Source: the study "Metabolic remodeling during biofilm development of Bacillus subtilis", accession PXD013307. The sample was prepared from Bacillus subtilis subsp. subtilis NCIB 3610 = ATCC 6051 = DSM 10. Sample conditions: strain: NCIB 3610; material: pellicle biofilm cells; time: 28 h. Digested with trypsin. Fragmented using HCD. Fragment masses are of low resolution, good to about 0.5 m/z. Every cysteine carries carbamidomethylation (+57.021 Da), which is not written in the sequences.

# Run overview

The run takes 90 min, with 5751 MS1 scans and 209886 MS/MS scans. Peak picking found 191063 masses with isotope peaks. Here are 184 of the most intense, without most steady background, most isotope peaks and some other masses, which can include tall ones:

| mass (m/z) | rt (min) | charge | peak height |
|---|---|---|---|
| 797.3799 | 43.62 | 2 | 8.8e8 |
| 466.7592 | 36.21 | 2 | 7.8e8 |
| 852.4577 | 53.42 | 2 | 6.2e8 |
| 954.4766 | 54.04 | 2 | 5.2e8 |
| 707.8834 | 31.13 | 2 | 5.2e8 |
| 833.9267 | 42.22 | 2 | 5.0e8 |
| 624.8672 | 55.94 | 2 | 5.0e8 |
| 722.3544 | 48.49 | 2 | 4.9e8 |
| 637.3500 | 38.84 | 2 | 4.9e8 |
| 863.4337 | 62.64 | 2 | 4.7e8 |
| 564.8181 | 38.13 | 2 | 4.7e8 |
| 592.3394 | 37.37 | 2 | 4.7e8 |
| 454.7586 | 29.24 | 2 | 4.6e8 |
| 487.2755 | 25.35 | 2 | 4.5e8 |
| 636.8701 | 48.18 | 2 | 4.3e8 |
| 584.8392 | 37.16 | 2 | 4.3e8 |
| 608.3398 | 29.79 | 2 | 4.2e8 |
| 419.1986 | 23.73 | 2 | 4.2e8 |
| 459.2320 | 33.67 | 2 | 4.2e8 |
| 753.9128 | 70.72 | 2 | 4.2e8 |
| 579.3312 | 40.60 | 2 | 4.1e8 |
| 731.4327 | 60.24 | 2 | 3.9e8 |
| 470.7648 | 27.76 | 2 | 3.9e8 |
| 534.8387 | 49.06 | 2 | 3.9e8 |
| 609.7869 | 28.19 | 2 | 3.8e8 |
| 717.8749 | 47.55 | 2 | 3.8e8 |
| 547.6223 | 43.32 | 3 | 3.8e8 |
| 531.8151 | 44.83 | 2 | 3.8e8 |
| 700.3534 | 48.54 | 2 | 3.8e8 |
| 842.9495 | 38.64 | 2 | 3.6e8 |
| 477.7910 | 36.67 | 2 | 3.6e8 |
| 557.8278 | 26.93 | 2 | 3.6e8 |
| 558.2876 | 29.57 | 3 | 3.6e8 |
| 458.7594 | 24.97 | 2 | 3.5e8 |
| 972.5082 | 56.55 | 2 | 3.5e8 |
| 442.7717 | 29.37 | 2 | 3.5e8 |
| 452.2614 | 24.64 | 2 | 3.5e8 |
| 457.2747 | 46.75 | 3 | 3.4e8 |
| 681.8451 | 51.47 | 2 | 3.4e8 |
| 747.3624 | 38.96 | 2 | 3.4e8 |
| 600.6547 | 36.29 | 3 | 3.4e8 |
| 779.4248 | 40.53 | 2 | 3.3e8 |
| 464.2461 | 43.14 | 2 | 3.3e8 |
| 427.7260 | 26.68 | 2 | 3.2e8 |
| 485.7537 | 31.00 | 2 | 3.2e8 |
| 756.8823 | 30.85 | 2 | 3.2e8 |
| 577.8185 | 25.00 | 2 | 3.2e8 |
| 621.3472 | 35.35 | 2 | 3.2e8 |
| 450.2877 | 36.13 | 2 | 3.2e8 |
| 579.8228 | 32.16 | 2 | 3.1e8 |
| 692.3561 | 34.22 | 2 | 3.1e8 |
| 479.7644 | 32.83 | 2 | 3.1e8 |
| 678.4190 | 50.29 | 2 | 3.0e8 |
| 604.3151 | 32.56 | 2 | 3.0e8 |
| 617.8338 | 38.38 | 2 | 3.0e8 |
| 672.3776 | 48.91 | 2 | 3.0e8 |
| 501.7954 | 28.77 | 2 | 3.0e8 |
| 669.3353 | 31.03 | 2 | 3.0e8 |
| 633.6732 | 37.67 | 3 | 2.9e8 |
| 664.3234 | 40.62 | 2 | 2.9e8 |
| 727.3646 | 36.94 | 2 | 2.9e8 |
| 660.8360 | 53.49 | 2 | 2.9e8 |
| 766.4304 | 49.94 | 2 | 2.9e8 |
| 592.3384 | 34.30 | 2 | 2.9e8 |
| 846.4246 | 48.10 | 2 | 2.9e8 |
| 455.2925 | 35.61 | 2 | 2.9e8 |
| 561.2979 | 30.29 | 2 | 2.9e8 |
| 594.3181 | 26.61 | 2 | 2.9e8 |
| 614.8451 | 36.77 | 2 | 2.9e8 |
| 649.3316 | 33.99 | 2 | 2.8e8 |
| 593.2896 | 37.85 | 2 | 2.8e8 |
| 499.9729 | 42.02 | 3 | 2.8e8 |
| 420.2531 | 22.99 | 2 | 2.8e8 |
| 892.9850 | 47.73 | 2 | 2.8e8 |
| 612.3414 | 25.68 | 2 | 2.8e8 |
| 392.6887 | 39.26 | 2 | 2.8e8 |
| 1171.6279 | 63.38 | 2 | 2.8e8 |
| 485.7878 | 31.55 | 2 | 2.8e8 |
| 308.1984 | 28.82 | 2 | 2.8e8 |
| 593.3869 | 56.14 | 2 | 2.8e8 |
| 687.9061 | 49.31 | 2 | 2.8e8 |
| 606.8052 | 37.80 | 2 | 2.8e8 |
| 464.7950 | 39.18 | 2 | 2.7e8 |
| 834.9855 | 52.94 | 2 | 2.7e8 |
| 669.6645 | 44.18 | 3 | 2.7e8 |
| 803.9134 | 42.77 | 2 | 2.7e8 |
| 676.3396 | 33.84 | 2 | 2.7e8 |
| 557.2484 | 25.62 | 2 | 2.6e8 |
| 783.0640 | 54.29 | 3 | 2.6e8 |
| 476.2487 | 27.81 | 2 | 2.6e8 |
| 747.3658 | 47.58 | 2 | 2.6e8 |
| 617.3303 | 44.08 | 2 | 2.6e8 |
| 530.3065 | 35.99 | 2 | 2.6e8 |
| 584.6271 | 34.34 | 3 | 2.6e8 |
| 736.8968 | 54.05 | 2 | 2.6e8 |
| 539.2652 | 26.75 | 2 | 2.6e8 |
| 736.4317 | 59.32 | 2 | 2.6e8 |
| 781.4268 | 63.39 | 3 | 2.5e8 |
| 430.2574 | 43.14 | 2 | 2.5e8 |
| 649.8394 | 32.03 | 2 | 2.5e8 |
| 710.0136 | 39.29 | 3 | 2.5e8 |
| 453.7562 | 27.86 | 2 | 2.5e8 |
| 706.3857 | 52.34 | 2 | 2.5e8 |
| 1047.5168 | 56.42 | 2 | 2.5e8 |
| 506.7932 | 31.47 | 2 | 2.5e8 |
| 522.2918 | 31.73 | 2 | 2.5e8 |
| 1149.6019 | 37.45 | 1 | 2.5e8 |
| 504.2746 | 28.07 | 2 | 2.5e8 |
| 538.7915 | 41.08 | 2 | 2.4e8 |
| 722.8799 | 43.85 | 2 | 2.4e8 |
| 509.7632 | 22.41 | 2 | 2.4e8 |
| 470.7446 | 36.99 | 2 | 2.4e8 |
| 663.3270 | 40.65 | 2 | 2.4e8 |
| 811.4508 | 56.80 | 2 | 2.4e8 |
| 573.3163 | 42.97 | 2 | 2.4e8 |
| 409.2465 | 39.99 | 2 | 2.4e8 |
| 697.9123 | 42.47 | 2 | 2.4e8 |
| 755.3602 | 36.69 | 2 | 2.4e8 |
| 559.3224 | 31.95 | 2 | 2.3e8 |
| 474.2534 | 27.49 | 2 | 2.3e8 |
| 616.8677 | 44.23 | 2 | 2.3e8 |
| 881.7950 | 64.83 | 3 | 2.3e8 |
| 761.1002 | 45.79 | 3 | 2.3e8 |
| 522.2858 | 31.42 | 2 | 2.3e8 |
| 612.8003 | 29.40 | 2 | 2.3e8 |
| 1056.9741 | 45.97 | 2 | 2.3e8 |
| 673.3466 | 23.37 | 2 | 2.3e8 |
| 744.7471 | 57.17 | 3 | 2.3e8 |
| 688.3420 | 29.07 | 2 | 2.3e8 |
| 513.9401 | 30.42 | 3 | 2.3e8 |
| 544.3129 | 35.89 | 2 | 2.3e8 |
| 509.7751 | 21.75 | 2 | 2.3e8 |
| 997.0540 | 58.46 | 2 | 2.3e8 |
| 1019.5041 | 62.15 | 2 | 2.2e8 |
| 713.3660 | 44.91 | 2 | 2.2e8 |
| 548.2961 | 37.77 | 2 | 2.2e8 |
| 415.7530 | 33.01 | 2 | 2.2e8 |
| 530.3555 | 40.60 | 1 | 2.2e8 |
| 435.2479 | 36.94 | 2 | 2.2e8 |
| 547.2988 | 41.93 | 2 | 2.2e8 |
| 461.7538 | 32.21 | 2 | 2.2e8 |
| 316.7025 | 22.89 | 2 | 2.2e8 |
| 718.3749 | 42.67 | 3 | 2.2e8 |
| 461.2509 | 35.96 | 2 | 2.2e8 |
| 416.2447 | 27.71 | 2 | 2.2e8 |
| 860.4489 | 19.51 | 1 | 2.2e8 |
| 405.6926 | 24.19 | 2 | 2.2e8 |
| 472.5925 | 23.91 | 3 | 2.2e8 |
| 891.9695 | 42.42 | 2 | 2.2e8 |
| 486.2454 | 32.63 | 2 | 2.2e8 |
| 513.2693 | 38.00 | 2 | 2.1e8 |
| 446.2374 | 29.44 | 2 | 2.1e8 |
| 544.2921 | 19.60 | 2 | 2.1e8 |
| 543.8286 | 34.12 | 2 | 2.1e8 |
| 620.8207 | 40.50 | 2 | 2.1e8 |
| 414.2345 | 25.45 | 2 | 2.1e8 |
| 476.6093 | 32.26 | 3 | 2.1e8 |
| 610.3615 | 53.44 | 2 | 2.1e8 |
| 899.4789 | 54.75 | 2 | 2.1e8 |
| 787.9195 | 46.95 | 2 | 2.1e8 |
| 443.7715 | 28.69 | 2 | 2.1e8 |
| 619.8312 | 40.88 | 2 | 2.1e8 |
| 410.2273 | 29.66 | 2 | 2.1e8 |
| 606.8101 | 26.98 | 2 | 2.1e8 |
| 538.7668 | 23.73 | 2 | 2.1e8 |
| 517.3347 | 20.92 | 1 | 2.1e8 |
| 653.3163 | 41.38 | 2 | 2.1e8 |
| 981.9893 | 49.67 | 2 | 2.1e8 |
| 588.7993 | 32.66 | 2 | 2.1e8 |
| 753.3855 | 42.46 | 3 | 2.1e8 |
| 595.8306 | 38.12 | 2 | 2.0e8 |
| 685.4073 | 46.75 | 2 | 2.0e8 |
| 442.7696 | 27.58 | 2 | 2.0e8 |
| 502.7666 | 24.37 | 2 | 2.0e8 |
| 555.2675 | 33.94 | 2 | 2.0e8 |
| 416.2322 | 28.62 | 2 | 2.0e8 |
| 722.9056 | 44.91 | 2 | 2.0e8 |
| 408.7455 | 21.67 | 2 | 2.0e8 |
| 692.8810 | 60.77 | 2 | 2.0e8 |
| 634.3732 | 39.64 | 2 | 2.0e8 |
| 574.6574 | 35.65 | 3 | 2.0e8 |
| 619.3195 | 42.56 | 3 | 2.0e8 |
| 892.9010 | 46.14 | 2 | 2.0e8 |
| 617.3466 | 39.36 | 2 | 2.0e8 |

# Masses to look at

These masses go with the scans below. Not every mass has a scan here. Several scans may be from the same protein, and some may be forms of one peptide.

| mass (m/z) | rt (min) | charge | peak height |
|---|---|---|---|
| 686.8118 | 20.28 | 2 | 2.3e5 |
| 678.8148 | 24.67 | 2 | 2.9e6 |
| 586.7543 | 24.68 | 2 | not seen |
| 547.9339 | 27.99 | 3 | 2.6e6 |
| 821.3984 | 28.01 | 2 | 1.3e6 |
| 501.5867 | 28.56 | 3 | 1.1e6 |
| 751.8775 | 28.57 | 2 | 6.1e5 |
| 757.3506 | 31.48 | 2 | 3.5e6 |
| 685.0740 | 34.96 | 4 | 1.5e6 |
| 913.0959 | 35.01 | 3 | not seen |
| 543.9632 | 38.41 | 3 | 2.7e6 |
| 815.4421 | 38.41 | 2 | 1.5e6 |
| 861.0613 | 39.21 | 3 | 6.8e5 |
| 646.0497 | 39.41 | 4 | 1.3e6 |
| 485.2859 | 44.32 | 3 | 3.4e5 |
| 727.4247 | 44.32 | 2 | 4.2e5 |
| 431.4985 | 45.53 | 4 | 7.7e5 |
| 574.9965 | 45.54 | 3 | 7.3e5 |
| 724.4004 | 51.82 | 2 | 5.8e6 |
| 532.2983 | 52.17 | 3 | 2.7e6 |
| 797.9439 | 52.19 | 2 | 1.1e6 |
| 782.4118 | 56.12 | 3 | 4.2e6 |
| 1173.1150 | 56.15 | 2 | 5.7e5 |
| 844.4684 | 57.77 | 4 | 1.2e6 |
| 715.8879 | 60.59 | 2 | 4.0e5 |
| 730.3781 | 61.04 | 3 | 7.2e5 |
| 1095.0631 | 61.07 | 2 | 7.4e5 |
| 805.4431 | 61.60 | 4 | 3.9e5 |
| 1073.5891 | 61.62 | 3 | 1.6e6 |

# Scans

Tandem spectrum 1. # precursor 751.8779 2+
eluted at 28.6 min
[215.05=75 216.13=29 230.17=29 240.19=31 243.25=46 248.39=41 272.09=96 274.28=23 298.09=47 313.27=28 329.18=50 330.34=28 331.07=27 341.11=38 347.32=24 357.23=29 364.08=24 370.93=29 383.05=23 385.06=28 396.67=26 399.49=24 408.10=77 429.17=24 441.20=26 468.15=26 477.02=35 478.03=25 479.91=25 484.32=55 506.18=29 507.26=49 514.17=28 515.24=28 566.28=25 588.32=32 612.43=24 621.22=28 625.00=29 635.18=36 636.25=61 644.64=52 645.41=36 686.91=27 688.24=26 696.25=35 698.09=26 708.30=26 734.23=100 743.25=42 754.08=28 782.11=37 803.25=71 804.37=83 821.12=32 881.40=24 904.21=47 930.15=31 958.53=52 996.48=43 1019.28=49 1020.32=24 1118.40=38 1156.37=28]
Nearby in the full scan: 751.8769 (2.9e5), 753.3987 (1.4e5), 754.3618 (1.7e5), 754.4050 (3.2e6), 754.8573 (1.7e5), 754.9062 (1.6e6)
Plausible peptides: {"TIGLCHSVQVCTK": "99%"}
From: Alpha-galactosidase (melA, O34645)
Assignments:
- 215.05: b2
- 230.17: y2-18
- 272.09: b3
- 357.23: a4
- 385.06: b4
- 408.10: y3
- 479.91: y8^2
- 507.26: y4
- 635.18: y5
- 734.23: y6
- 821.12: y7
- 958.53: y8
- 996.48: b9
- 1118.40: y9

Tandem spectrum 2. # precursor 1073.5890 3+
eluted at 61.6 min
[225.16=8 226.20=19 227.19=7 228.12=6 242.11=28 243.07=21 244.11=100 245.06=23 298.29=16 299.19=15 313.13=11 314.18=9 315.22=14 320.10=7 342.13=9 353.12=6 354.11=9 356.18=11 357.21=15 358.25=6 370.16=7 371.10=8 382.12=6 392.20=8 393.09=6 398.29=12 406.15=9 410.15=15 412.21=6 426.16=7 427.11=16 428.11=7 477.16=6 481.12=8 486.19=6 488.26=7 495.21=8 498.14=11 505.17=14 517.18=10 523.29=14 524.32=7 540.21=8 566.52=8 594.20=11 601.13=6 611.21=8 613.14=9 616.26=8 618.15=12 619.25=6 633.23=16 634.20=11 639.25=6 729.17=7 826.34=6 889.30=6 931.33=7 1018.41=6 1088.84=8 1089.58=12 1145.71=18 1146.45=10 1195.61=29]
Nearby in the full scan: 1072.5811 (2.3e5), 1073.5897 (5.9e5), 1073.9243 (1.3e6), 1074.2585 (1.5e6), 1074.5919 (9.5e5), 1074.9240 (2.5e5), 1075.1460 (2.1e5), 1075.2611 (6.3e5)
Plausible peptides: {"LALQNAGYVINAIQVGGYKPSTVIDFEIPK": "90%"}
From: Alpha-galactosidase (melA, O34645)
Assignments:
- 226.20: y2-18
- 244.11: y2
- 298.29: b3
- 357.21: y3
- 398.29: a4
- 426.16: b4
- 486.19: y4
- 523.29: b5-17
- 540.21: b5
- 594.20: b6-17
- 611.21: b6
- 616.26: y5-17
- 633.23: y5
- 1088.84: y20^2

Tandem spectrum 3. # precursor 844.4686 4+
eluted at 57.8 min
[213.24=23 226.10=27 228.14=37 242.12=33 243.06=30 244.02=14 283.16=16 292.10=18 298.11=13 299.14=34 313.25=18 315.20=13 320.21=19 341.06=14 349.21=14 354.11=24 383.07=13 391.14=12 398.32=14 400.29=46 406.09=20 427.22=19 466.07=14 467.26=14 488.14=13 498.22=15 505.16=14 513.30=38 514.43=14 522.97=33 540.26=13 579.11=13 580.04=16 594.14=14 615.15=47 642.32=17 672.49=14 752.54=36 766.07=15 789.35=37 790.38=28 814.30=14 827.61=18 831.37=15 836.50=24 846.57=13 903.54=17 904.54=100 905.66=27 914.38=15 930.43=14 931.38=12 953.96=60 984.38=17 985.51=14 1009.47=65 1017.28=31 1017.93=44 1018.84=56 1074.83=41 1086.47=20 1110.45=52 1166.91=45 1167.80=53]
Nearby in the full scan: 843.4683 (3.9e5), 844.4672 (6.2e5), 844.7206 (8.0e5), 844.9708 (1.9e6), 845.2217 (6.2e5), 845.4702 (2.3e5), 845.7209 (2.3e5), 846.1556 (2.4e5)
Against scan 2, this peptide measures about 156.10 Da heavier. Recurring here: scan 2's b3 and b5. Shifted by that mass, divided by the ion's charge: scan 2's y2 to 400.29 (y3 here), y3 to 513.30 (y4 here), y4 to 642.32 (y5 here), y5 to 789.35 (y6 here), y20^2 to 1166.91 (y21^2 here).
Plausible peptides: {"LALQNAGYVINAIQVGGYKPSTVIDFEIPKR": "99%"}
From: Alpha-galactosidase (melA, O34645)
Assignments:
- 298.11: b3
- 400.29: y3
- 513.30: y4
- 514.43: y4 isotope
- 540.26: b5
- 642.32: y5
- 789.35: y6
- 814.30: b8-17
- 831.37: b8
- 904.54: y7
- 905.66: y7 isotope
- 930.43: b9
- 953.96: y17^2
- 1017.93: y18^2
- 1166.91: y21^2

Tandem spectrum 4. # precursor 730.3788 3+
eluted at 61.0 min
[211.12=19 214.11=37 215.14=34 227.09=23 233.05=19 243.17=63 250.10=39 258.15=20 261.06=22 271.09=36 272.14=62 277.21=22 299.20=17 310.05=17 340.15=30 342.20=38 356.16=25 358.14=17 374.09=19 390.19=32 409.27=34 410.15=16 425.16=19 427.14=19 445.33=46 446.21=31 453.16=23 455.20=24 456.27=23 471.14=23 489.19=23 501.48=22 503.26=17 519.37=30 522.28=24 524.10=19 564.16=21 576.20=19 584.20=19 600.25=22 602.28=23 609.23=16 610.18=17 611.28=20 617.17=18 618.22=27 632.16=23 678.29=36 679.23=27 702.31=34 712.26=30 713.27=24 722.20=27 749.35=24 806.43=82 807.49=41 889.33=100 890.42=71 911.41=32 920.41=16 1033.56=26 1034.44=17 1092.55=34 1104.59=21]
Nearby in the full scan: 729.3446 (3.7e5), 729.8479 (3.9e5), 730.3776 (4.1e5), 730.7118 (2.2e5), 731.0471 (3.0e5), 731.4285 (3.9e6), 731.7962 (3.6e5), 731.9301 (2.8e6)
Plausible peptides: {"NYPELISELQIPLDEYPR": "90%"}
From: Alpha-galactosidase (melA, O34645)
Assignments:
- 250.10: a2
- 261.06: b2-17
- 272.14: y2
- 340.15: y5^2
- 358.14: b3-17
- 445.33: y7^2
- 564.16: y4
- 600.25: b5-17
- 617.17: b5
- 712.26: b6-18
- 889.33: y7
- 890.42: y7 isotope

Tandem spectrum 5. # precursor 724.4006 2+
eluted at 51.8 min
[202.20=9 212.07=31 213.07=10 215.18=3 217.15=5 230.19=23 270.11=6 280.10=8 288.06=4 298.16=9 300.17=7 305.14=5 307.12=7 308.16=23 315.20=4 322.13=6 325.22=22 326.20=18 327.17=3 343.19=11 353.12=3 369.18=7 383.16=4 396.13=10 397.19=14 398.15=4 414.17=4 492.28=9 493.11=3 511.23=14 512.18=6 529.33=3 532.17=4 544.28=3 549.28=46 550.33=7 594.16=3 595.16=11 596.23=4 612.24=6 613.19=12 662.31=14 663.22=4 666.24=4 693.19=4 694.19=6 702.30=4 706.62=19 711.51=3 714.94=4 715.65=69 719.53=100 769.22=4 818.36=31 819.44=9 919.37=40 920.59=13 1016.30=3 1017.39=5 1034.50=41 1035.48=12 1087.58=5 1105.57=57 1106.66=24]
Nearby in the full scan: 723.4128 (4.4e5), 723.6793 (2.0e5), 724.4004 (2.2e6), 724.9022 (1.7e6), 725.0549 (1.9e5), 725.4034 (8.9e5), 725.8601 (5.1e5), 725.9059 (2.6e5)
Plausible peptides: {"QTIADTVGIGGIFR": "99%"}
From: Alpha-galactosidase (melA, O34645)
Assignments:
- 202.20: a2
- 212.07: b2-18
- 230.19: b2
- 305.14: y2-17
- 315.20: a3
- 322.13: y2
- 325.22: b3-18
- 343.19: b3
- 396.13: b4-18
- 397.19: b4-17
- 398.15: b4-17 isotope
- 414.17: b4
- 492.28: y4
- 493.11: y4 isotope
- 511.23: b5-18
- 529.33: b5
- 532.17: y5-17
- 549.28: y5
- 550.33: y5 isotope
- 612.24: b6-18
- 613.19: b6-17
- 662.31: y6
- 663.22: y6 isotope
- 702.30: y7-17
- 715.65: parent-18^2
- 719.53: y7
- 818.36: y8
- 819.44: y8 isotope
- 919.37: y9
- 1034.50: y10
- 1035.48: y10 isotope
- 1087.58: y11-18
- 1105.57: y11
- 1106.66: y11 isotope

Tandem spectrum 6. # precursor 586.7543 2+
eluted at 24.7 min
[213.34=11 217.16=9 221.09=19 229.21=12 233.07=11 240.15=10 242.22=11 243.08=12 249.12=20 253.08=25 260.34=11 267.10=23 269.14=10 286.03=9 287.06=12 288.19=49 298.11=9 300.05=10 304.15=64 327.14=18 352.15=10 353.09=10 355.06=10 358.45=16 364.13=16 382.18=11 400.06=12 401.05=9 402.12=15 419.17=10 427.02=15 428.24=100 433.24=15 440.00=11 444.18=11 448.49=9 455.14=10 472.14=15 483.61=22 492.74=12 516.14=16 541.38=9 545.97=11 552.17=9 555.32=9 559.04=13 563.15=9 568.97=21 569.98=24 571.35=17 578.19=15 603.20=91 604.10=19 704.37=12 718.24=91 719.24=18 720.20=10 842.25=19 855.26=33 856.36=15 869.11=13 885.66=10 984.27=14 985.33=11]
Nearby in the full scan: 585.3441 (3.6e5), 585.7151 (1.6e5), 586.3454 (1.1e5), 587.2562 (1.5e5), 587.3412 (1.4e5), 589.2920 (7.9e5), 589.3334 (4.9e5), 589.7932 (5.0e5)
Plausible peptides: {"GMEHDGIEER": "99%"}
From: Alpha-galactosidase (melA, O34645)
Assignments:
- 287.06: y2-17
- 300.05: b3-18
- 304.15: y2
- 427.02: a4
- 428.24: y7^2
- 433.24: y3
- 455.14: b4
- 492.74: y8^2
- 552.17: b5-18
- 569.98: b5
- 603.20: y5
- 604.10: y5 isotope
- 718.24: y6
- 719.24: y6 isotope
- 855.26: y7
- 856.36: y7 isotope
- 869.11: b8
- 984.27: y8

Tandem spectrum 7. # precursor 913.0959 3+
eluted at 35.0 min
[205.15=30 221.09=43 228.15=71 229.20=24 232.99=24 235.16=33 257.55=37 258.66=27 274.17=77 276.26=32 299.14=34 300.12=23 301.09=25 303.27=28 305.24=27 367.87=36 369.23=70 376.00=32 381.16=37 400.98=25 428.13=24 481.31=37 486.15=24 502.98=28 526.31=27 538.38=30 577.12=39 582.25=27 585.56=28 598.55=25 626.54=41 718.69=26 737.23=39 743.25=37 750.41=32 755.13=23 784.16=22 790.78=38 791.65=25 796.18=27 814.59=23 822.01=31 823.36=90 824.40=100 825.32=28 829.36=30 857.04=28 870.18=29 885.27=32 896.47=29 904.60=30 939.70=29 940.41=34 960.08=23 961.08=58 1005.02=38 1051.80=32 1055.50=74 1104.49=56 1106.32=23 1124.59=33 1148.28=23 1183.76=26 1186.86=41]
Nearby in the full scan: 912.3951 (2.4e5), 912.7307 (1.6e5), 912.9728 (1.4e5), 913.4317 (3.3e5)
Plausible peptides: {"FGYYVTESSEHNAEYHPYFIKR": "90%"}
From: Alpha-galactosidase (melA, O34645)
Assignments:
- 205.15: b2
- 303.27: y2
- 743.25: b13^2
- 790.78: y19^3
- 823.36: y6
- 939.70: y15^2
- 1104.49: y18^2

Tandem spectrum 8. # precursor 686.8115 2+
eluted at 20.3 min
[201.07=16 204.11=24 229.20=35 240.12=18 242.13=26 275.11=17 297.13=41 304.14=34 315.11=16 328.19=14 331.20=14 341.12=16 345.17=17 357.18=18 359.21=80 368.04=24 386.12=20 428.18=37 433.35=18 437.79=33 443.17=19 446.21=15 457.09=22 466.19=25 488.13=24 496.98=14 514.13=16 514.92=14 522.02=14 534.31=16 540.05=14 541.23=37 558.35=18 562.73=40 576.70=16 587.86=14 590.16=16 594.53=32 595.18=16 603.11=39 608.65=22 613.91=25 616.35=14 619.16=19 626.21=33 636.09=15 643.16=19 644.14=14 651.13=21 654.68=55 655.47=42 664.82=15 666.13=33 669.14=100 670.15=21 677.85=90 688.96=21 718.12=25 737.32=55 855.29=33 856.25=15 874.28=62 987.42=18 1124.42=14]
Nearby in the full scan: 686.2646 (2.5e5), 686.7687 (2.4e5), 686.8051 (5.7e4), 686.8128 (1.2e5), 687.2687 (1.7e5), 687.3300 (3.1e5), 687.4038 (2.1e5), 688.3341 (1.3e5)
Relative to scan 6, the neutral mass is about 200.11 Da heavier. The peaks in common include scan 6's y2, y3, y5, y6, y7 and y7^2.
Plausible peptides: {"ALGM(+15.99)EHDGIEER": "95%"}
From: Alpha-galactosidase (melA, O34645)
Assignments:
- 242.13: b3
- 304.14: y2
- 428.18: y7^2
- 433.35: y3
- 603.11: y5
- 677.85: parent-18^2
- 718.12: y6
- 855.29: y7
- 856.25: y7 isotope

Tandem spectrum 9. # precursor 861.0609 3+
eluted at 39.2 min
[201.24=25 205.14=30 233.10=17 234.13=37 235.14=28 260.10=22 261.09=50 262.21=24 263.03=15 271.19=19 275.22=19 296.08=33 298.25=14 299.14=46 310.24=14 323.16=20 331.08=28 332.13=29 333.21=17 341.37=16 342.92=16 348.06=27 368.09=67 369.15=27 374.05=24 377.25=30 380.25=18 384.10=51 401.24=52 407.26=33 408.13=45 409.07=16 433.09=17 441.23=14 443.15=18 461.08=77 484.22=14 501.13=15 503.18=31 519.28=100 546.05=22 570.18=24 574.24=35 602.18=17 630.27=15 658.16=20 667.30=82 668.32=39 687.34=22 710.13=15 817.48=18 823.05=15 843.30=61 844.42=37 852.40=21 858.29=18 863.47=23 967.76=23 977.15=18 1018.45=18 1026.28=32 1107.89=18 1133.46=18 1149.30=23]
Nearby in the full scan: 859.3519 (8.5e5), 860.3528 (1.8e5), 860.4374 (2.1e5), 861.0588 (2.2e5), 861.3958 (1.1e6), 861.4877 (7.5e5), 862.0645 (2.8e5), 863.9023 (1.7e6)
Compared with scan 7, the neutral mass is about 156.11 Da lighter. The peaks in common include that scan's b2. Shifted by that mass, divided by the ion's charge: that scan's y6 to 667.30 (y5 here), y18^2 to 1026.28 (y17^2 here).
Plausible peptides: {"FGYYVTESSEHNAEYHPYFIK": "99%"}
From: Alpha-galactosidase (melA, O34645)
Assignments:
- 205.14: b2
- 260.10: y2
- 368.09: b3
- 407.26: y3
- 484.22: y7^2
- 570.18: y4
- 630.27: b5
- 667.30: y5
- 668.32: y5 isotope
- 710.13: y11^2
- 1026.28: y17^2
- 1107.89: y18^2

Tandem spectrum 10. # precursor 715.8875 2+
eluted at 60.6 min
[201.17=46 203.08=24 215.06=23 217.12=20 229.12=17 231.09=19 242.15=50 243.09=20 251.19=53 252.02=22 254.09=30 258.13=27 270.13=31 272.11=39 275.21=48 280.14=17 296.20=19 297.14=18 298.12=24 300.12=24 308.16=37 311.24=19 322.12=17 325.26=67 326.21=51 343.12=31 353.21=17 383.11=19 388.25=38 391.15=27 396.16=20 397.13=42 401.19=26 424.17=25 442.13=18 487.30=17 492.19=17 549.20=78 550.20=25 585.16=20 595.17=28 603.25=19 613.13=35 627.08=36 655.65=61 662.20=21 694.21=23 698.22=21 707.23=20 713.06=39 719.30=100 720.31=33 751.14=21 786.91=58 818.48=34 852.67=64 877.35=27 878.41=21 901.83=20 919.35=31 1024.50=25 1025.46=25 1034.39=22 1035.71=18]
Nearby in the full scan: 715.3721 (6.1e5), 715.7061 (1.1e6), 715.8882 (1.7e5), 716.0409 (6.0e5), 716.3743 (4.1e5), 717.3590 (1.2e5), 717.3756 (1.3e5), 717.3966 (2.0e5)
Compared with scan 5, this peptide measures about 17.03 Da lighter. The peaks in common include scan 5's y2, y4, y5, y6, y7, y8, y9 and y10. Shifted by that mass: that scan's b4 to 397.13.
Plausible peptides: {"(-17.03)-QTIADTVGIGGIFR": "99%"}
From: Alpha-galactosidase (melA, O34645)
Assignments:
- 298.12: a3
- 308.16: b3-18
- 322.12: y2
- 397.13: b4
- 492.19: y4
- 549.20: y5
- 550.20: y5 isotope
- 585.16: a6
- 595.17: b6-18
- 613.13: b6
- 662.20: y6
- 694.21: b7-18
- 719.30: y7
- 720.31: y7 isotope
- 751.14: b8-18
- 818.48: y8
- 919.35: y9
- 1034.39: y10

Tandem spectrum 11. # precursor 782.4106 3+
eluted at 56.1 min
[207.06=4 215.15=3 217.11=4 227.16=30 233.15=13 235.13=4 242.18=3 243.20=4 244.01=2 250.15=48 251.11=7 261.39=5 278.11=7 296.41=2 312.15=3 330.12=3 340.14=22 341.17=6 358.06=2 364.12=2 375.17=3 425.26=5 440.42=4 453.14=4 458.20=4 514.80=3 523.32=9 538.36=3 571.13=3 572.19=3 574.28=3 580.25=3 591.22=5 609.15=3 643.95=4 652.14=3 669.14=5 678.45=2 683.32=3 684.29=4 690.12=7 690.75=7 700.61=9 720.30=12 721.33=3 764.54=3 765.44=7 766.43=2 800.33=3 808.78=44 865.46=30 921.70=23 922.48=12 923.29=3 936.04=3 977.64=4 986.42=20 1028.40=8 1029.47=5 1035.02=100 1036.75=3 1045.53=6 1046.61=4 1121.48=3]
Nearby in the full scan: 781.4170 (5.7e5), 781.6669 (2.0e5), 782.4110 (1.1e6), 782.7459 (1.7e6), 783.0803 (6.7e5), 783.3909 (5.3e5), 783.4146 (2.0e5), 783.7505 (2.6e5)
Compared with scan 4, this peptide measures about 156.10 Da heavier. Shifted by that mass, divided by the ion's charge: that scan's y4 to 720.30 (y5 here), y7 to 1045.53 (y8 here), y7^2 to 523.32 (y8^2 here).
Plausible peptides: {"NYPELISELQIPLDEYPRR": "99%"}
From: Alpha-galactosidase (melA, O34645)
Assignments:
- 250.15: a2
- 278.11: b2
- 375.17: b3
- 523.32: y8^2
- 591.22: y4
- 643.95: y10^2
- 700.61: y11^2
- 720.30: y5
- 721.33: y5 isotope
- 808.78: y13^2
- 865.46: y14^2
- 921.70: y15^2
- 986.42: y16^2
- 1035.02: y17^2
- 1045.53: y8
- 1046.61: y8 isotope

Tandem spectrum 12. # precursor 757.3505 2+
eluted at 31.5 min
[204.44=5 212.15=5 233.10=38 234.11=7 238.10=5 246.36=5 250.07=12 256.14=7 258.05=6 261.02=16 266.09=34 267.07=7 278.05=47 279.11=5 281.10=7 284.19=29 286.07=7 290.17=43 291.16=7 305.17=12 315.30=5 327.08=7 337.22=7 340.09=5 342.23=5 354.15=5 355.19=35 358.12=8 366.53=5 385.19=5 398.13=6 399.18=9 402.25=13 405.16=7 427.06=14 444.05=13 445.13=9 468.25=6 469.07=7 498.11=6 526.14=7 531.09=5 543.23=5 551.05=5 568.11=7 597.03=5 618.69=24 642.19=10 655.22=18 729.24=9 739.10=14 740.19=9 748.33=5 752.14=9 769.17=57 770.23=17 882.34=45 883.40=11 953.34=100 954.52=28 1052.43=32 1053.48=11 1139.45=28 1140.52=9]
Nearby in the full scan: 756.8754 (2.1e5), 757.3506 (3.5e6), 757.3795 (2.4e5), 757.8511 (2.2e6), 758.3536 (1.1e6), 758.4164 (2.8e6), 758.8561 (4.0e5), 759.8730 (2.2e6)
Plausible peptides: {"YNPSVAINSYDDR": "99%"}
From: Alpha-galactosidase (melA, O34645)
Assignments:
- 250.07: a2
- 261.02: b2-17
- 278.05: b2
- 290.17: y2
- 358.12: b3-17
- 385.19: y6^2
- 405.16: y3
- 444.05: b4-18
- 543.23: b5-18
- 568.11: y4
- 618.69: y11^2
- 655.22: y5
- 748.33: parent-18^2
- 752.14: y6-17
- 769.17: y6
- 770.23: y6 isotope
- 882.34: y7
- 883.40: y7 isotope
- 953.34: y8
- 954.52: y8 isotope
- 1052.43: y9
- 1053.48: y9 isotope
- 1139.45: y10
- 1140.52: y10 isotope

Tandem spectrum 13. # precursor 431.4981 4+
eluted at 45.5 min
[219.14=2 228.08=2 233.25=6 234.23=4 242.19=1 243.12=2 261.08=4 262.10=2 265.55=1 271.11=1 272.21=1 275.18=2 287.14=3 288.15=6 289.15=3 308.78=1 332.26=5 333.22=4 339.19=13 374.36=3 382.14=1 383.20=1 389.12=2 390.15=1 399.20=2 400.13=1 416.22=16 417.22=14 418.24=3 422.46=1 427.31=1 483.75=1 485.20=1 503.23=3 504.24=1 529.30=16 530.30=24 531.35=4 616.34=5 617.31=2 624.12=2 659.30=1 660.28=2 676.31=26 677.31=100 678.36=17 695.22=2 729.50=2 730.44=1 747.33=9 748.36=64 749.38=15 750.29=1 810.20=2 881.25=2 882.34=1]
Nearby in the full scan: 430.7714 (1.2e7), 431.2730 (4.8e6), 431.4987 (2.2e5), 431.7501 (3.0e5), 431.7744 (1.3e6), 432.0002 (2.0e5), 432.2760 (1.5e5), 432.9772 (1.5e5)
Plausible peptides: {"IAGINHMAWLLEVKK": "90%"}
From: Alpha-galactosidase (melA, O34645)
Assignments:
- 275.18: y2
- 374.36: y3
- 503.23: y4
- 504.24: y4 isotope
- 616.34: y5
- 617.31: y5 isotope
- 676.31: y11-17^2 or y11-18^2

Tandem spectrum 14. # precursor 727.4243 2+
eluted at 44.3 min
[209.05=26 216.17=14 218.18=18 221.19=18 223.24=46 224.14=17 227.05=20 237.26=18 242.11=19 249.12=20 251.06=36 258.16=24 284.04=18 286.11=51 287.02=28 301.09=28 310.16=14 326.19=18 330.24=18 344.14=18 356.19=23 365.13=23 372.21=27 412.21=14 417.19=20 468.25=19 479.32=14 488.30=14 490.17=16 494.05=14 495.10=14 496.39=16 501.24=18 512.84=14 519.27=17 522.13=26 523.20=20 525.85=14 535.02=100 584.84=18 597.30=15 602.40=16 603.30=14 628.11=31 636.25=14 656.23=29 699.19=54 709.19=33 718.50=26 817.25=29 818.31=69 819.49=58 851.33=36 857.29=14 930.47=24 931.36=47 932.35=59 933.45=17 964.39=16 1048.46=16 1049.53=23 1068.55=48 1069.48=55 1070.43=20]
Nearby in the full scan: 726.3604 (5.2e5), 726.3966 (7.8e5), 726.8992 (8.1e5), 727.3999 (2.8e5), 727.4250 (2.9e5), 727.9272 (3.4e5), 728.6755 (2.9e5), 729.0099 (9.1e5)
Plausible peptides: {"KITFIGAGSTIFAK": "90%"}
From: Alpha-galactosidase (melA, O34645)
Assignments:
- 218.18: y2
- 242.11: b2
- 326.19: b3-17
- 365.13: y3
- 490.17: b4
- 718.50: parent-18^2
- 851.33: y9
- 964.39: y10

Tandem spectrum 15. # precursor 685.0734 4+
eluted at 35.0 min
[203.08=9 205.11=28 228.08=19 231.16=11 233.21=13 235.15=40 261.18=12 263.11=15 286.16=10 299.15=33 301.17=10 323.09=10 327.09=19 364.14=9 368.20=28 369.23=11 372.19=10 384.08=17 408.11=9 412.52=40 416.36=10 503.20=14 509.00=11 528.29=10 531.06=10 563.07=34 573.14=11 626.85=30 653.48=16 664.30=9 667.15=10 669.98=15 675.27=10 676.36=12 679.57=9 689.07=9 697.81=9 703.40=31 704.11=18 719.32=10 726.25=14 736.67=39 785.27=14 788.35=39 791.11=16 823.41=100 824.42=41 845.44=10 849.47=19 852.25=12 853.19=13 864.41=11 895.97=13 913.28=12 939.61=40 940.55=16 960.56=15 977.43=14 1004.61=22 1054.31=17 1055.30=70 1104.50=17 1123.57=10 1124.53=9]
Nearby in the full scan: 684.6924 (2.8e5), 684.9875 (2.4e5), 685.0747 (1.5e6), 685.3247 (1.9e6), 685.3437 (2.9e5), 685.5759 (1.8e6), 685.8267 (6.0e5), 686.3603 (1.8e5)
The same neutral mass as scan 7, at another charge and at about the same time. Shared peaks include scan 7's b2, y6, y15^2 and y18^2.
Plausible peptides: {"FGYYVTESSEHNAEYHPYFIKR": "99%"}
From: Alpha-galactosidase (melA, O34645)
Assignments:
- 205.11: b2
- 286.16: y2-17
- 368.20: b3
- 412.52: y6^2
- 416.36: y3
- 531.06: b4
- 626.85: y15^3 or y9^2
- 703.40: y17^3 or a6
- 719.32: y11^2
- 726.25: y5
- 736.67: y18^3
- 788.35: y12^2
- 823.41: y6
- 824.42: y6 isotope
- 852.25: y13^2
- 895.97: y14^2
- 939.61: y15^2
- 960.56: y7
- 1104.50: y18^2
- 1123.57: y8

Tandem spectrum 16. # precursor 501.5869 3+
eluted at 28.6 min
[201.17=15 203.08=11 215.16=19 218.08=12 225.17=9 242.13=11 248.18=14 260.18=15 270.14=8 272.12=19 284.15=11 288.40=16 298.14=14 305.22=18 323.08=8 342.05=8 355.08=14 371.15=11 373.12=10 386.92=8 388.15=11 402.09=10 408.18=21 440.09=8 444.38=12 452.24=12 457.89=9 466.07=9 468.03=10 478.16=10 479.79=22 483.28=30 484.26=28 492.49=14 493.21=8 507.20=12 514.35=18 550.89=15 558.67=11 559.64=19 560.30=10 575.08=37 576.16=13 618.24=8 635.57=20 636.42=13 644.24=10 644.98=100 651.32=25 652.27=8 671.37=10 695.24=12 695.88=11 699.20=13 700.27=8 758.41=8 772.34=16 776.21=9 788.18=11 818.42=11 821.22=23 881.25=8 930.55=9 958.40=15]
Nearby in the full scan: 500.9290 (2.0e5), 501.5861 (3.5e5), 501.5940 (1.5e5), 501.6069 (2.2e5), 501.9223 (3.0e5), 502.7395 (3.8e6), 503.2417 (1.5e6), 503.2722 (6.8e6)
Same neutral mass as scan 1, in a different charge state and at about the same time. Recurring here: scan 1's b2, b3, y3, y4, y8 and y8^2.
Plausible peptides: {"TIGLCHSVQVCTK": "99%"}
From: Alpha-galactosidase (melA, O34645)
Assignments:
- 215.16: b2
- 248.18: y2
- 272.12: b3
- 408.18: y3
- 479.79: y8^2
- 507.20: y4
- 618.24: y5-17
- 644.98: y11^2
- 958.40: y8

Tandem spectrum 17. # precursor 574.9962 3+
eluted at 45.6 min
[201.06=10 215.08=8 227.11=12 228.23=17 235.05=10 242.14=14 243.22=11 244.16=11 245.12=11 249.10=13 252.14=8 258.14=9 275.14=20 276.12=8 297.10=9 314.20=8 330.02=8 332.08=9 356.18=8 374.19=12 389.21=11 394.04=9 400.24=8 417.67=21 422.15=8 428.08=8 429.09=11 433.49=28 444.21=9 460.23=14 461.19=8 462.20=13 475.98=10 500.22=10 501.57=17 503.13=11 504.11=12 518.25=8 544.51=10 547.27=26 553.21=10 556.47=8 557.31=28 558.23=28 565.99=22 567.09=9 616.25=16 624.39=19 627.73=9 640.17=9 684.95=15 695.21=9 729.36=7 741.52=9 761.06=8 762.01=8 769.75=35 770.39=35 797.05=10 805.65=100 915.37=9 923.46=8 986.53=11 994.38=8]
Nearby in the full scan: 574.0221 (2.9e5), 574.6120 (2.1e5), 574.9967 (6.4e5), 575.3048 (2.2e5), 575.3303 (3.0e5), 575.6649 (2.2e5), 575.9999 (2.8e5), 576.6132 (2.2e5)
Same neutral mass as scan 13, at another charge and at about the same time. Recurring here: scan 13's y2, y3, y4 and y5.
Plausible peptides: {"IAGINHMAWLLEVKK": "99%"}
From: Alpha-galactosidase (melA, O34645)
Assignments:
- 242.14: b3
- 252.14: y4^2
- 258.14: y2-17
- 275.14: y2
- 356.18: y3-18
- 374.19: y3
- 503.13: y4
- 616.25: y5
- 627.73: y10^2
- 684.95: y11^2
- 729.36: y6
- 741.52: y12^2
- 761.06: y13-18^2
- 769.75: y13^2
- 805.65: y14^2
- 986.53: y8
- 994.38: b9

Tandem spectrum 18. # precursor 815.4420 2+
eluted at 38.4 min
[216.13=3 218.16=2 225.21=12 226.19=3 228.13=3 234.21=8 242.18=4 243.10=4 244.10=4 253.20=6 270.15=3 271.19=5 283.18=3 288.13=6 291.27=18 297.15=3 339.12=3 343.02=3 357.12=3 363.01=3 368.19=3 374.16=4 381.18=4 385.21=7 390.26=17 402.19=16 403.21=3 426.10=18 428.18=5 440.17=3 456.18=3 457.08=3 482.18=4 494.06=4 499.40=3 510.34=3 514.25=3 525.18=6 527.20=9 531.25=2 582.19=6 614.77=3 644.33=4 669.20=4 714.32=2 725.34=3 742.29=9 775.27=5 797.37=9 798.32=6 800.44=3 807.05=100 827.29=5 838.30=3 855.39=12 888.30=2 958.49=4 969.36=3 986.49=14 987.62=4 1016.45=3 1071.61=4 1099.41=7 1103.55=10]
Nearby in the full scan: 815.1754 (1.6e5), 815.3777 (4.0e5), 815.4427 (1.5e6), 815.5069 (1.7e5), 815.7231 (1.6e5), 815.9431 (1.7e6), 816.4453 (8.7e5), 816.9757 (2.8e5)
Plausible peptides: {"RLQESQLMLENLR": "99%"}
From: Alpha-galactosidase (melA, O34645)
Assignments:
- 242.18: a2
- 253.20: b2-17
- 271.19: y2-17
- 288.13: y2
- 381.18: b3-17
- 385.21: y3-17
- 402.19: y3
- 403.21: y3 isotope
- 510.34: b4-17
- 514.25: y4-17
- 527.20: b4
- 531.25: y4
- 644.33: y5
- 714.32: a6
- 725.34: b6-17
- 742.29: b6
- 775.27: y6
- 838.30: b7-17
- 855.39: b7
- 958.49: a8
- 969.36: b8-17
- 986.49: b8
- 987.62: b8 isotope
- 1016.45: y8
- 1103.55: y9

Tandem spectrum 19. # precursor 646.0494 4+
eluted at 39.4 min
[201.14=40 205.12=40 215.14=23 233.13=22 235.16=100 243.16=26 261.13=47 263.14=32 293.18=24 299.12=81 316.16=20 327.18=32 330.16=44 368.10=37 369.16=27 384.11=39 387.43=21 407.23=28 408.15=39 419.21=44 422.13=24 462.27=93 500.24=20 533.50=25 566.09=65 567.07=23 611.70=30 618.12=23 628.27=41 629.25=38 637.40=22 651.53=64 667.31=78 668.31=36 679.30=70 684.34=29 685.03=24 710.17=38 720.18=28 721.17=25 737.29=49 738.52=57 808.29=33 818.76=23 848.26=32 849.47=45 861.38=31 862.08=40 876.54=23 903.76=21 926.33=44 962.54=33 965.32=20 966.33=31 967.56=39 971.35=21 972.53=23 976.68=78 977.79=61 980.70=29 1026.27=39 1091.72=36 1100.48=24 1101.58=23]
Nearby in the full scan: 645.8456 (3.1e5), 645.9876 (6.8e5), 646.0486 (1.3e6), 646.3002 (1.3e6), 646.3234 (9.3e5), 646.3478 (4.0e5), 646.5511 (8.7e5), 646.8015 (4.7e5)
The same neutral mass as scan 9, at another charge and at about the same time. The peaks in common include that scan's b2, b3, y3, y5, y11^2 and y17^2.
Plausible peptides: {"FGYYVTESSEHNAEYHPYFIK": "99%"}
From: Alpha-galactosidase (melA, O34645)
Assignments:
- 205.12: b2
- 243.16: y2-17
- 368.10: b3
- 407.23: y3
- 667.31: y5
- 668.31: y5 isotope
- 684.34: y17^3
- 710.17: y11^2
- 808.29: b14^2
- 861.38: y14^2
- 926.33: y15^2
- 967.56: y7
- 976.68: y16^2
- 1026.27: y17^2

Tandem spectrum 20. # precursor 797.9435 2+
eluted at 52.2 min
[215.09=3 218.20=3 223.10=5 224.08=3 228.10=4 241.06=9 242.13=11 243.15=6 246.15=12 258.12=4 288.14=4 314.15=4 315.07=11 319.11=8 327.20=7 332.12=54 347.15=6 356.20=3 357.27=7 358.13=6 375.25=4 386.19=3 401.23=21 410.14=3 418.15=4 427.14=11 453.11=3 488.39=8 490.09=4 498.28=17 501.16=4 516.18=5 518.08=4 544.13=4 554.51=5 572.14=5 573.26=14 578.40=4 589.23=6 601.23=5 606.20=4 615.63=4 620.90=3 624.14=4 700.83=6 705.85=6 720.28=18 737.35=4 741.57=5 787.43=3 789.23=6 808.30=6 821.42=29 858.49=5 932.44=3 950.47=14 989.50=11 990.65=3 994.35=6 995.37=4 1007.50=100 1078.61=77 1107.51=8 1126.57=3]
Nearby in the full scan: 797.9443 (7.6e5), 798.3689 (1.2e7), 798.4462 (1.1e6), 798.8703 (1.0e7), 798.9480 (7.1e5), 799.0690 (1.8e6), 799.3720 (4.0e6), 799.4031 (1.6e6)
Relative to scan 13, this peptide measures about 128.09 Da lighter. Moved by the same mass: that scan's y3 to 246.15 (y2 here), y4 to 375.25 (y3 here), y5 to 488.39 (y4 here).
Plausible peptides: {"IAGINHMAWLLEVK": "99%"}
From: Alpha-galactosidase (melA, O34645)
Assignments:
- 228.10: y2-18
- 242.13: b3
- 246.15: y2
- 327.20: a4
- 357.27: y3-18
- 375.25: y3
- 488.39: y4
- 578.40: a6
- 589.23: b6-17
- 705.85: y12^2
- 720.28: b7-17
- 737.35: b7
- 787.43: y6
- 808.30: b8
- 858.49: y7
- 989.50: y8
- 990.65: y8 isotope
- 1107.51: b10
- 1126.57: y9

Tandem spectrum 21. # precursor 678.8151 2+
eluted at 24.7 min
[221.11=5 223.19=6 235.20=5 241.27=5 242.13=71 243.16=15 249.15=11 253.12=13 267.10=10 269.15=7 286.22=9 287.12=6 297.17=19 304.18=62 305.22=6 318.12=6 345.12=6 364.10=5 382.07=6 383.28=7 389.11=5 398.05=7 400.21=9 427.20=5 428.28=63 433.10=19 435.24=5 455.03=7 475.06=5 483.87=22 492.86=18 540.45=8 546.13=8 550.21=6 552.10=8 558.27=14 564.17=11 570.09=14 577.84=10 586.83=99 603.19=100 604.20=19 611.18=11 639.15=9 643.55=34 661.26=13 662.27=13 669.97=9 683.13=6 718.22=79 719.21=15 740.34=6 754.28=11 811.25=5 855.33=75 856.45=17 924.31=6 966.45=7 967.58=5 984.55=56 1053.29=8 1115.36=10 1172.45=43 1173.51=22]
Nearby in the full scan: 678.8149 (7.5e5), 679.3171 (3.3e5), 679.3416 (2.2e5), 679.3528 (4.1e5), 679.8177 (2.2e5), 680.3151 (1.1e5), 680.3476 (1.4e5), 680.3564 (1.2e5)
Relative to scan 8, this peptide measures about 15.99 Da lighter. Recurring here: that scan's b3, y2, y3, y5, y6, y7 and y7^2.
Plausible peptides: {"ALGMEHDGIEER": "99%"}
From: Alpha-galactosidase (melA, O34645)
Assignments:
- 242.13: b3
- 286.22: y2-18
- 304.18: y2
- 345.12: a4
- 428.28: y7^2
- 433.10: y3
- 483.87: y8-18^2 or b5-18
- 492.86: y8^2
- 546.13: y4
- 558.27: y9^2
- 577.84: y10-18^2
- 586.83: y10^2
- 603.19: y5
- 604.20: y5 isotope
- 639.15: b6
- 643.55: y11^2
- 669.97: parent-18^2
- 718.22: y6
- 719.21: y6 isotope
- 754.28: b7
- 811.25: b8
- 855.33: y7
- 856.45: y7 isotope
- 924.31: b9
- 966.45: y8-18
- 967.58: y8-18 isotope
- 984.55: y8
- 1053.29: b10
- 1115.36: y9
- 1172.45: y10
- 1173.51: y10 isotope

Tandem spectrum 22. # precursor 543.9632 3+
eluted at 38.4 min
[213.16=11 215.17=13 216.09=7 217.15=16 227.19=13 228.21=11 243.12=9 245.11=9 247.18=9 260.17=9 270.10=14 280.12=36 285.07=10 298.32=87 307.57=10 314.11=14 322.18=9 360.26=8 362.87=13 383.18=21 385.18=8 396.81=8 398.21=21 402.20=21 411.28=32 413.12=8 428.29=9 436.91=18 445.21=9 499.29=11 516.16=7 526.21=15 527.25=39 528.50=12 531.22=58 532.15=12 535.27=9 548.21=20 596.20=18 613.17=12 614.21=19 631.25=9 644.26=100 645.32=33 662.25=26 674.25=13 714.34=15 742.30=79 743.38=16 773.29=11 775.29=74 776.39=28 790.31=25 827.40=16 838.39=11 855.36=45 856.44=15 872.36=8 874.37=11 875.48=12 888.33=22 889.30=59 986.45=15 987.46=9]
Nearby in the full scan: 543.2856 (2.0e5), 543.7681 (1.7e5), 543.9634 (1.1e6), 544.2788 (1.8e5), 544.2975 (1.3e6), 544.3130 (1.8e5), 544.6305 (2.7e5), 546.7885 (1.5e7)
Same neutral mass as scan 18, in a different charge state and at about the same time. Shared peaks include scan 18's b4, b6, b7, b8, y3, y4, y5 and y6.
Plausible peptides: {"RLQESQLMLENLR": "99%"}
From: Alpha-galactosidase (melA, O34645)
Assignments:
- 270.10: b2
- 307.57: b5^2
- 385.18: y3-17
- 398.21: b3
- 402.20: y3
- 428.29: b7^2
- 445.21: y7^2
- 527.25: b4
- 531.22: y4
- 532.15: y4 isotope
- 596.20: b5-18
- 614.21: b5
- 644.26: y5
- 645.32: y5 isotope
- 742.30: b6
- 743.38: b6 isotope
- 775.29: y6
- 776.39: y6 isotope
- 855.36: b7
- 856.44: b7 isotope
- 888.33: y7
- 986.45: b8
- 987.46: b8 isotope

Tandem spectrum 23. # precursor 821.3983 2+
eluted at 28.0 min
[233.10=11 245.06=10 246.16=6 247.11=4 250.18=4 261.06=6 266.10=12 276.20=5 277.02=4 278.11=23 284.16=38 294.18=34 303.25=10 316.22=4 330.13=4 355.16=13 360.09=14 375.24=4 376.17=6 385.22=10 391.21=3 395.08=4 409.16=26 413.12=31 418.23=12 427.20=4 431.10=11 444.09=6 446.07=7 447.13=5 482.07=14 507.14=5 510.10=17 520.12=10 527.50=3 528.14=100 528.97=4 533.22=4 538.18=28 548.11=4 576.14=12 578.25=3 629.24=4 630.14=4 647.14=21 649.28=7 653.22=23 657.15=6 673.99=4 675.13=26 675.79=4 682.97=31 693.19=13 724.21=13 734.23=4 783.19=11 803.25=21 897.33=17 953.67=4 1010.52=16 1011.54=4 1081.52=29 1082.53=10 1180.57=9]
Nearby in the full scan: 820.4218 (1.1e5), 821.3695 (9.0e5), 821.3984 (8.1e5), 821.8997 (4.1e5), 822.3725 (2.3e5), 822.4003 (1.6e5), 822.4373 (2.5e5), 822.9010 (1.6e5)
Against scan 12, this peptide measures about 128.10 Da heavier. The peaks in common include scan 12's b2. Moved by the same mass: that scan's y2 to 418.23 (y3 here), y6 to 897.33 (y7 here), y7 to 1010.52 (y8 here), y8 to 1081.52 (y9 here), y9 to 1180.57 (y10 here).
Plausible peptides: {"YNPSVAINSYDDRK": "99%"}
From: Alpha-galactosidase (melA, O34645)
Assignments:
- 250.18: a2
- 261.06: b2-17
- 278.11: b2
- 303.25: y2
- 375.24: b3
- 418.23: y3
- 444.09: b4-18
- 682.97: y12^2
- 897.33: y7
- 1010.52: y8
- 1011.54: y8 isotope
- 1081.52: y9
- 1082.53: y9 isotope
- 1180.57: y10

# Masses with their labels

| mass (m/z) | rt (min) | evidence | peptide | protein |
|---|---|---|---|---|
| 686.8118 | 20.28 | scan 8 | ALGM(+15.99)EHDGIEER | melA |
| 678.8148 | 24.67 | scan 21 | ALGMEHDGIEER | melA |
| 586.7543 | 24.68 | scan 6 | GMEHDGIEER | melA |
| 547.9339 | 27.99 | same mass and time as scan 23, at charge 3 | YNPSVAINSYDDRK | melA |
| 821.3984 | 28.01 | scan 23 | YNPSVAINSYDDRK | melA |
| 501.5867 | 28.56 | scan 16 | TIGLCHSVQVCTK | melA |
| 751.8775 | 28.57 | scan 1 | TIGLCHSVQVCTK | melA |
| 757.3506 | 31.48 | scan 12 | YNPSVAINSYDDR | melA |
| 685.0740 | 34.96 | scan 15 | FGYYVTESSEHNAEYHPYFIKR | melA |
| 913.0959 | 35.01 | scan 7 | FGYYVTESSEHNAEYHPYFIKR | melA |
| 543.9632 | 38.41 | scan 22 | RLQESQLMLENLR | melA |
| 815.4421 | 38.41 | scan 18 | RLQESQLMLENLR | melA |
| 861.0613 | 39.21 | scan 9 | FGYYVTESSEHNAEYHPYFIK | melA |
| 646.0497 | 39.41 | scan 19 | FGYYVTESSEHNAEYHPYFIK | melA |
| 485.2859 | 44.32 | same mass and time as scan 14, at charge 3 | KITFIGAGSTIFAK | melA |
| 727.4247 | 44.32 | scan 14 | KITFIGAGSTIFAK | melA |
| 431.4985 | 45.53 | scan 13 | IAGINHMAWLLEVKK | melA |
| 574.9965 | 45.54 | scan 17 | IAGINHMAWLLEVKK | melA |
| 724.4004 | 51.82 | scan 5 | QTIADTVGIGGIFR | melA |
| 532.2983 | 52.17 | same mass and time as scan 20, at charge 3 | IAGINHMAWLLEVK | melA |
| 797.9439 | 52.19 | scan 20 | IAGINHMAWLLEVK | melA |
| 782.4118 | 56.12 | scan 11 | NYPELISELQIPLDEYPRR | melA |
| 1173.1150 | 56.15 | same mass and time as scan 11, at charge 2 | NYPELISELQIPLDEYPRR | melA |
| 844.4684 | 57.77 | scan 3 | LALQNAGYVINAIQVGGYKPSTVIDFEIPKR | melA |
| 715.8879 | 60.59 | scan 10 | (-17.03)-QTIADTVGIGGIFR | melA |
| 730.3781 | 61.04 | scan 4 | NYPELISELQIPLDEYPR | melA |
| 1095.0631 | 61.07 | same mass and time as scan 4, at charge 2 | NYPELISELQIPLDEYPR | melA |
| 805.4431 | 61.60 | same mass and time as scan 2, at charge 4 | LALQNAGYVINAIQVGGYKPSTVIDFEIPK | melA |
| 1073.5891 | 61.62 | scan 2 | LALQNAGYVINAIQVGGYKPSTVIDFEIPK | melA |

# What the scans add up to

- Scans 1, 2, 3, 4, 5, 6, 7, 8, 9, 10, 11, 12, 13, 14, 15, 16, 17, 18, 19, 20, 21, 22 and 23: 16 peptides of Alpha-galactosidase (melA, O34645). These scans cover residues 3-16, 42-54, 57-101, 106-119, 165-177, 182-208 and 241-281 of its 432 residues.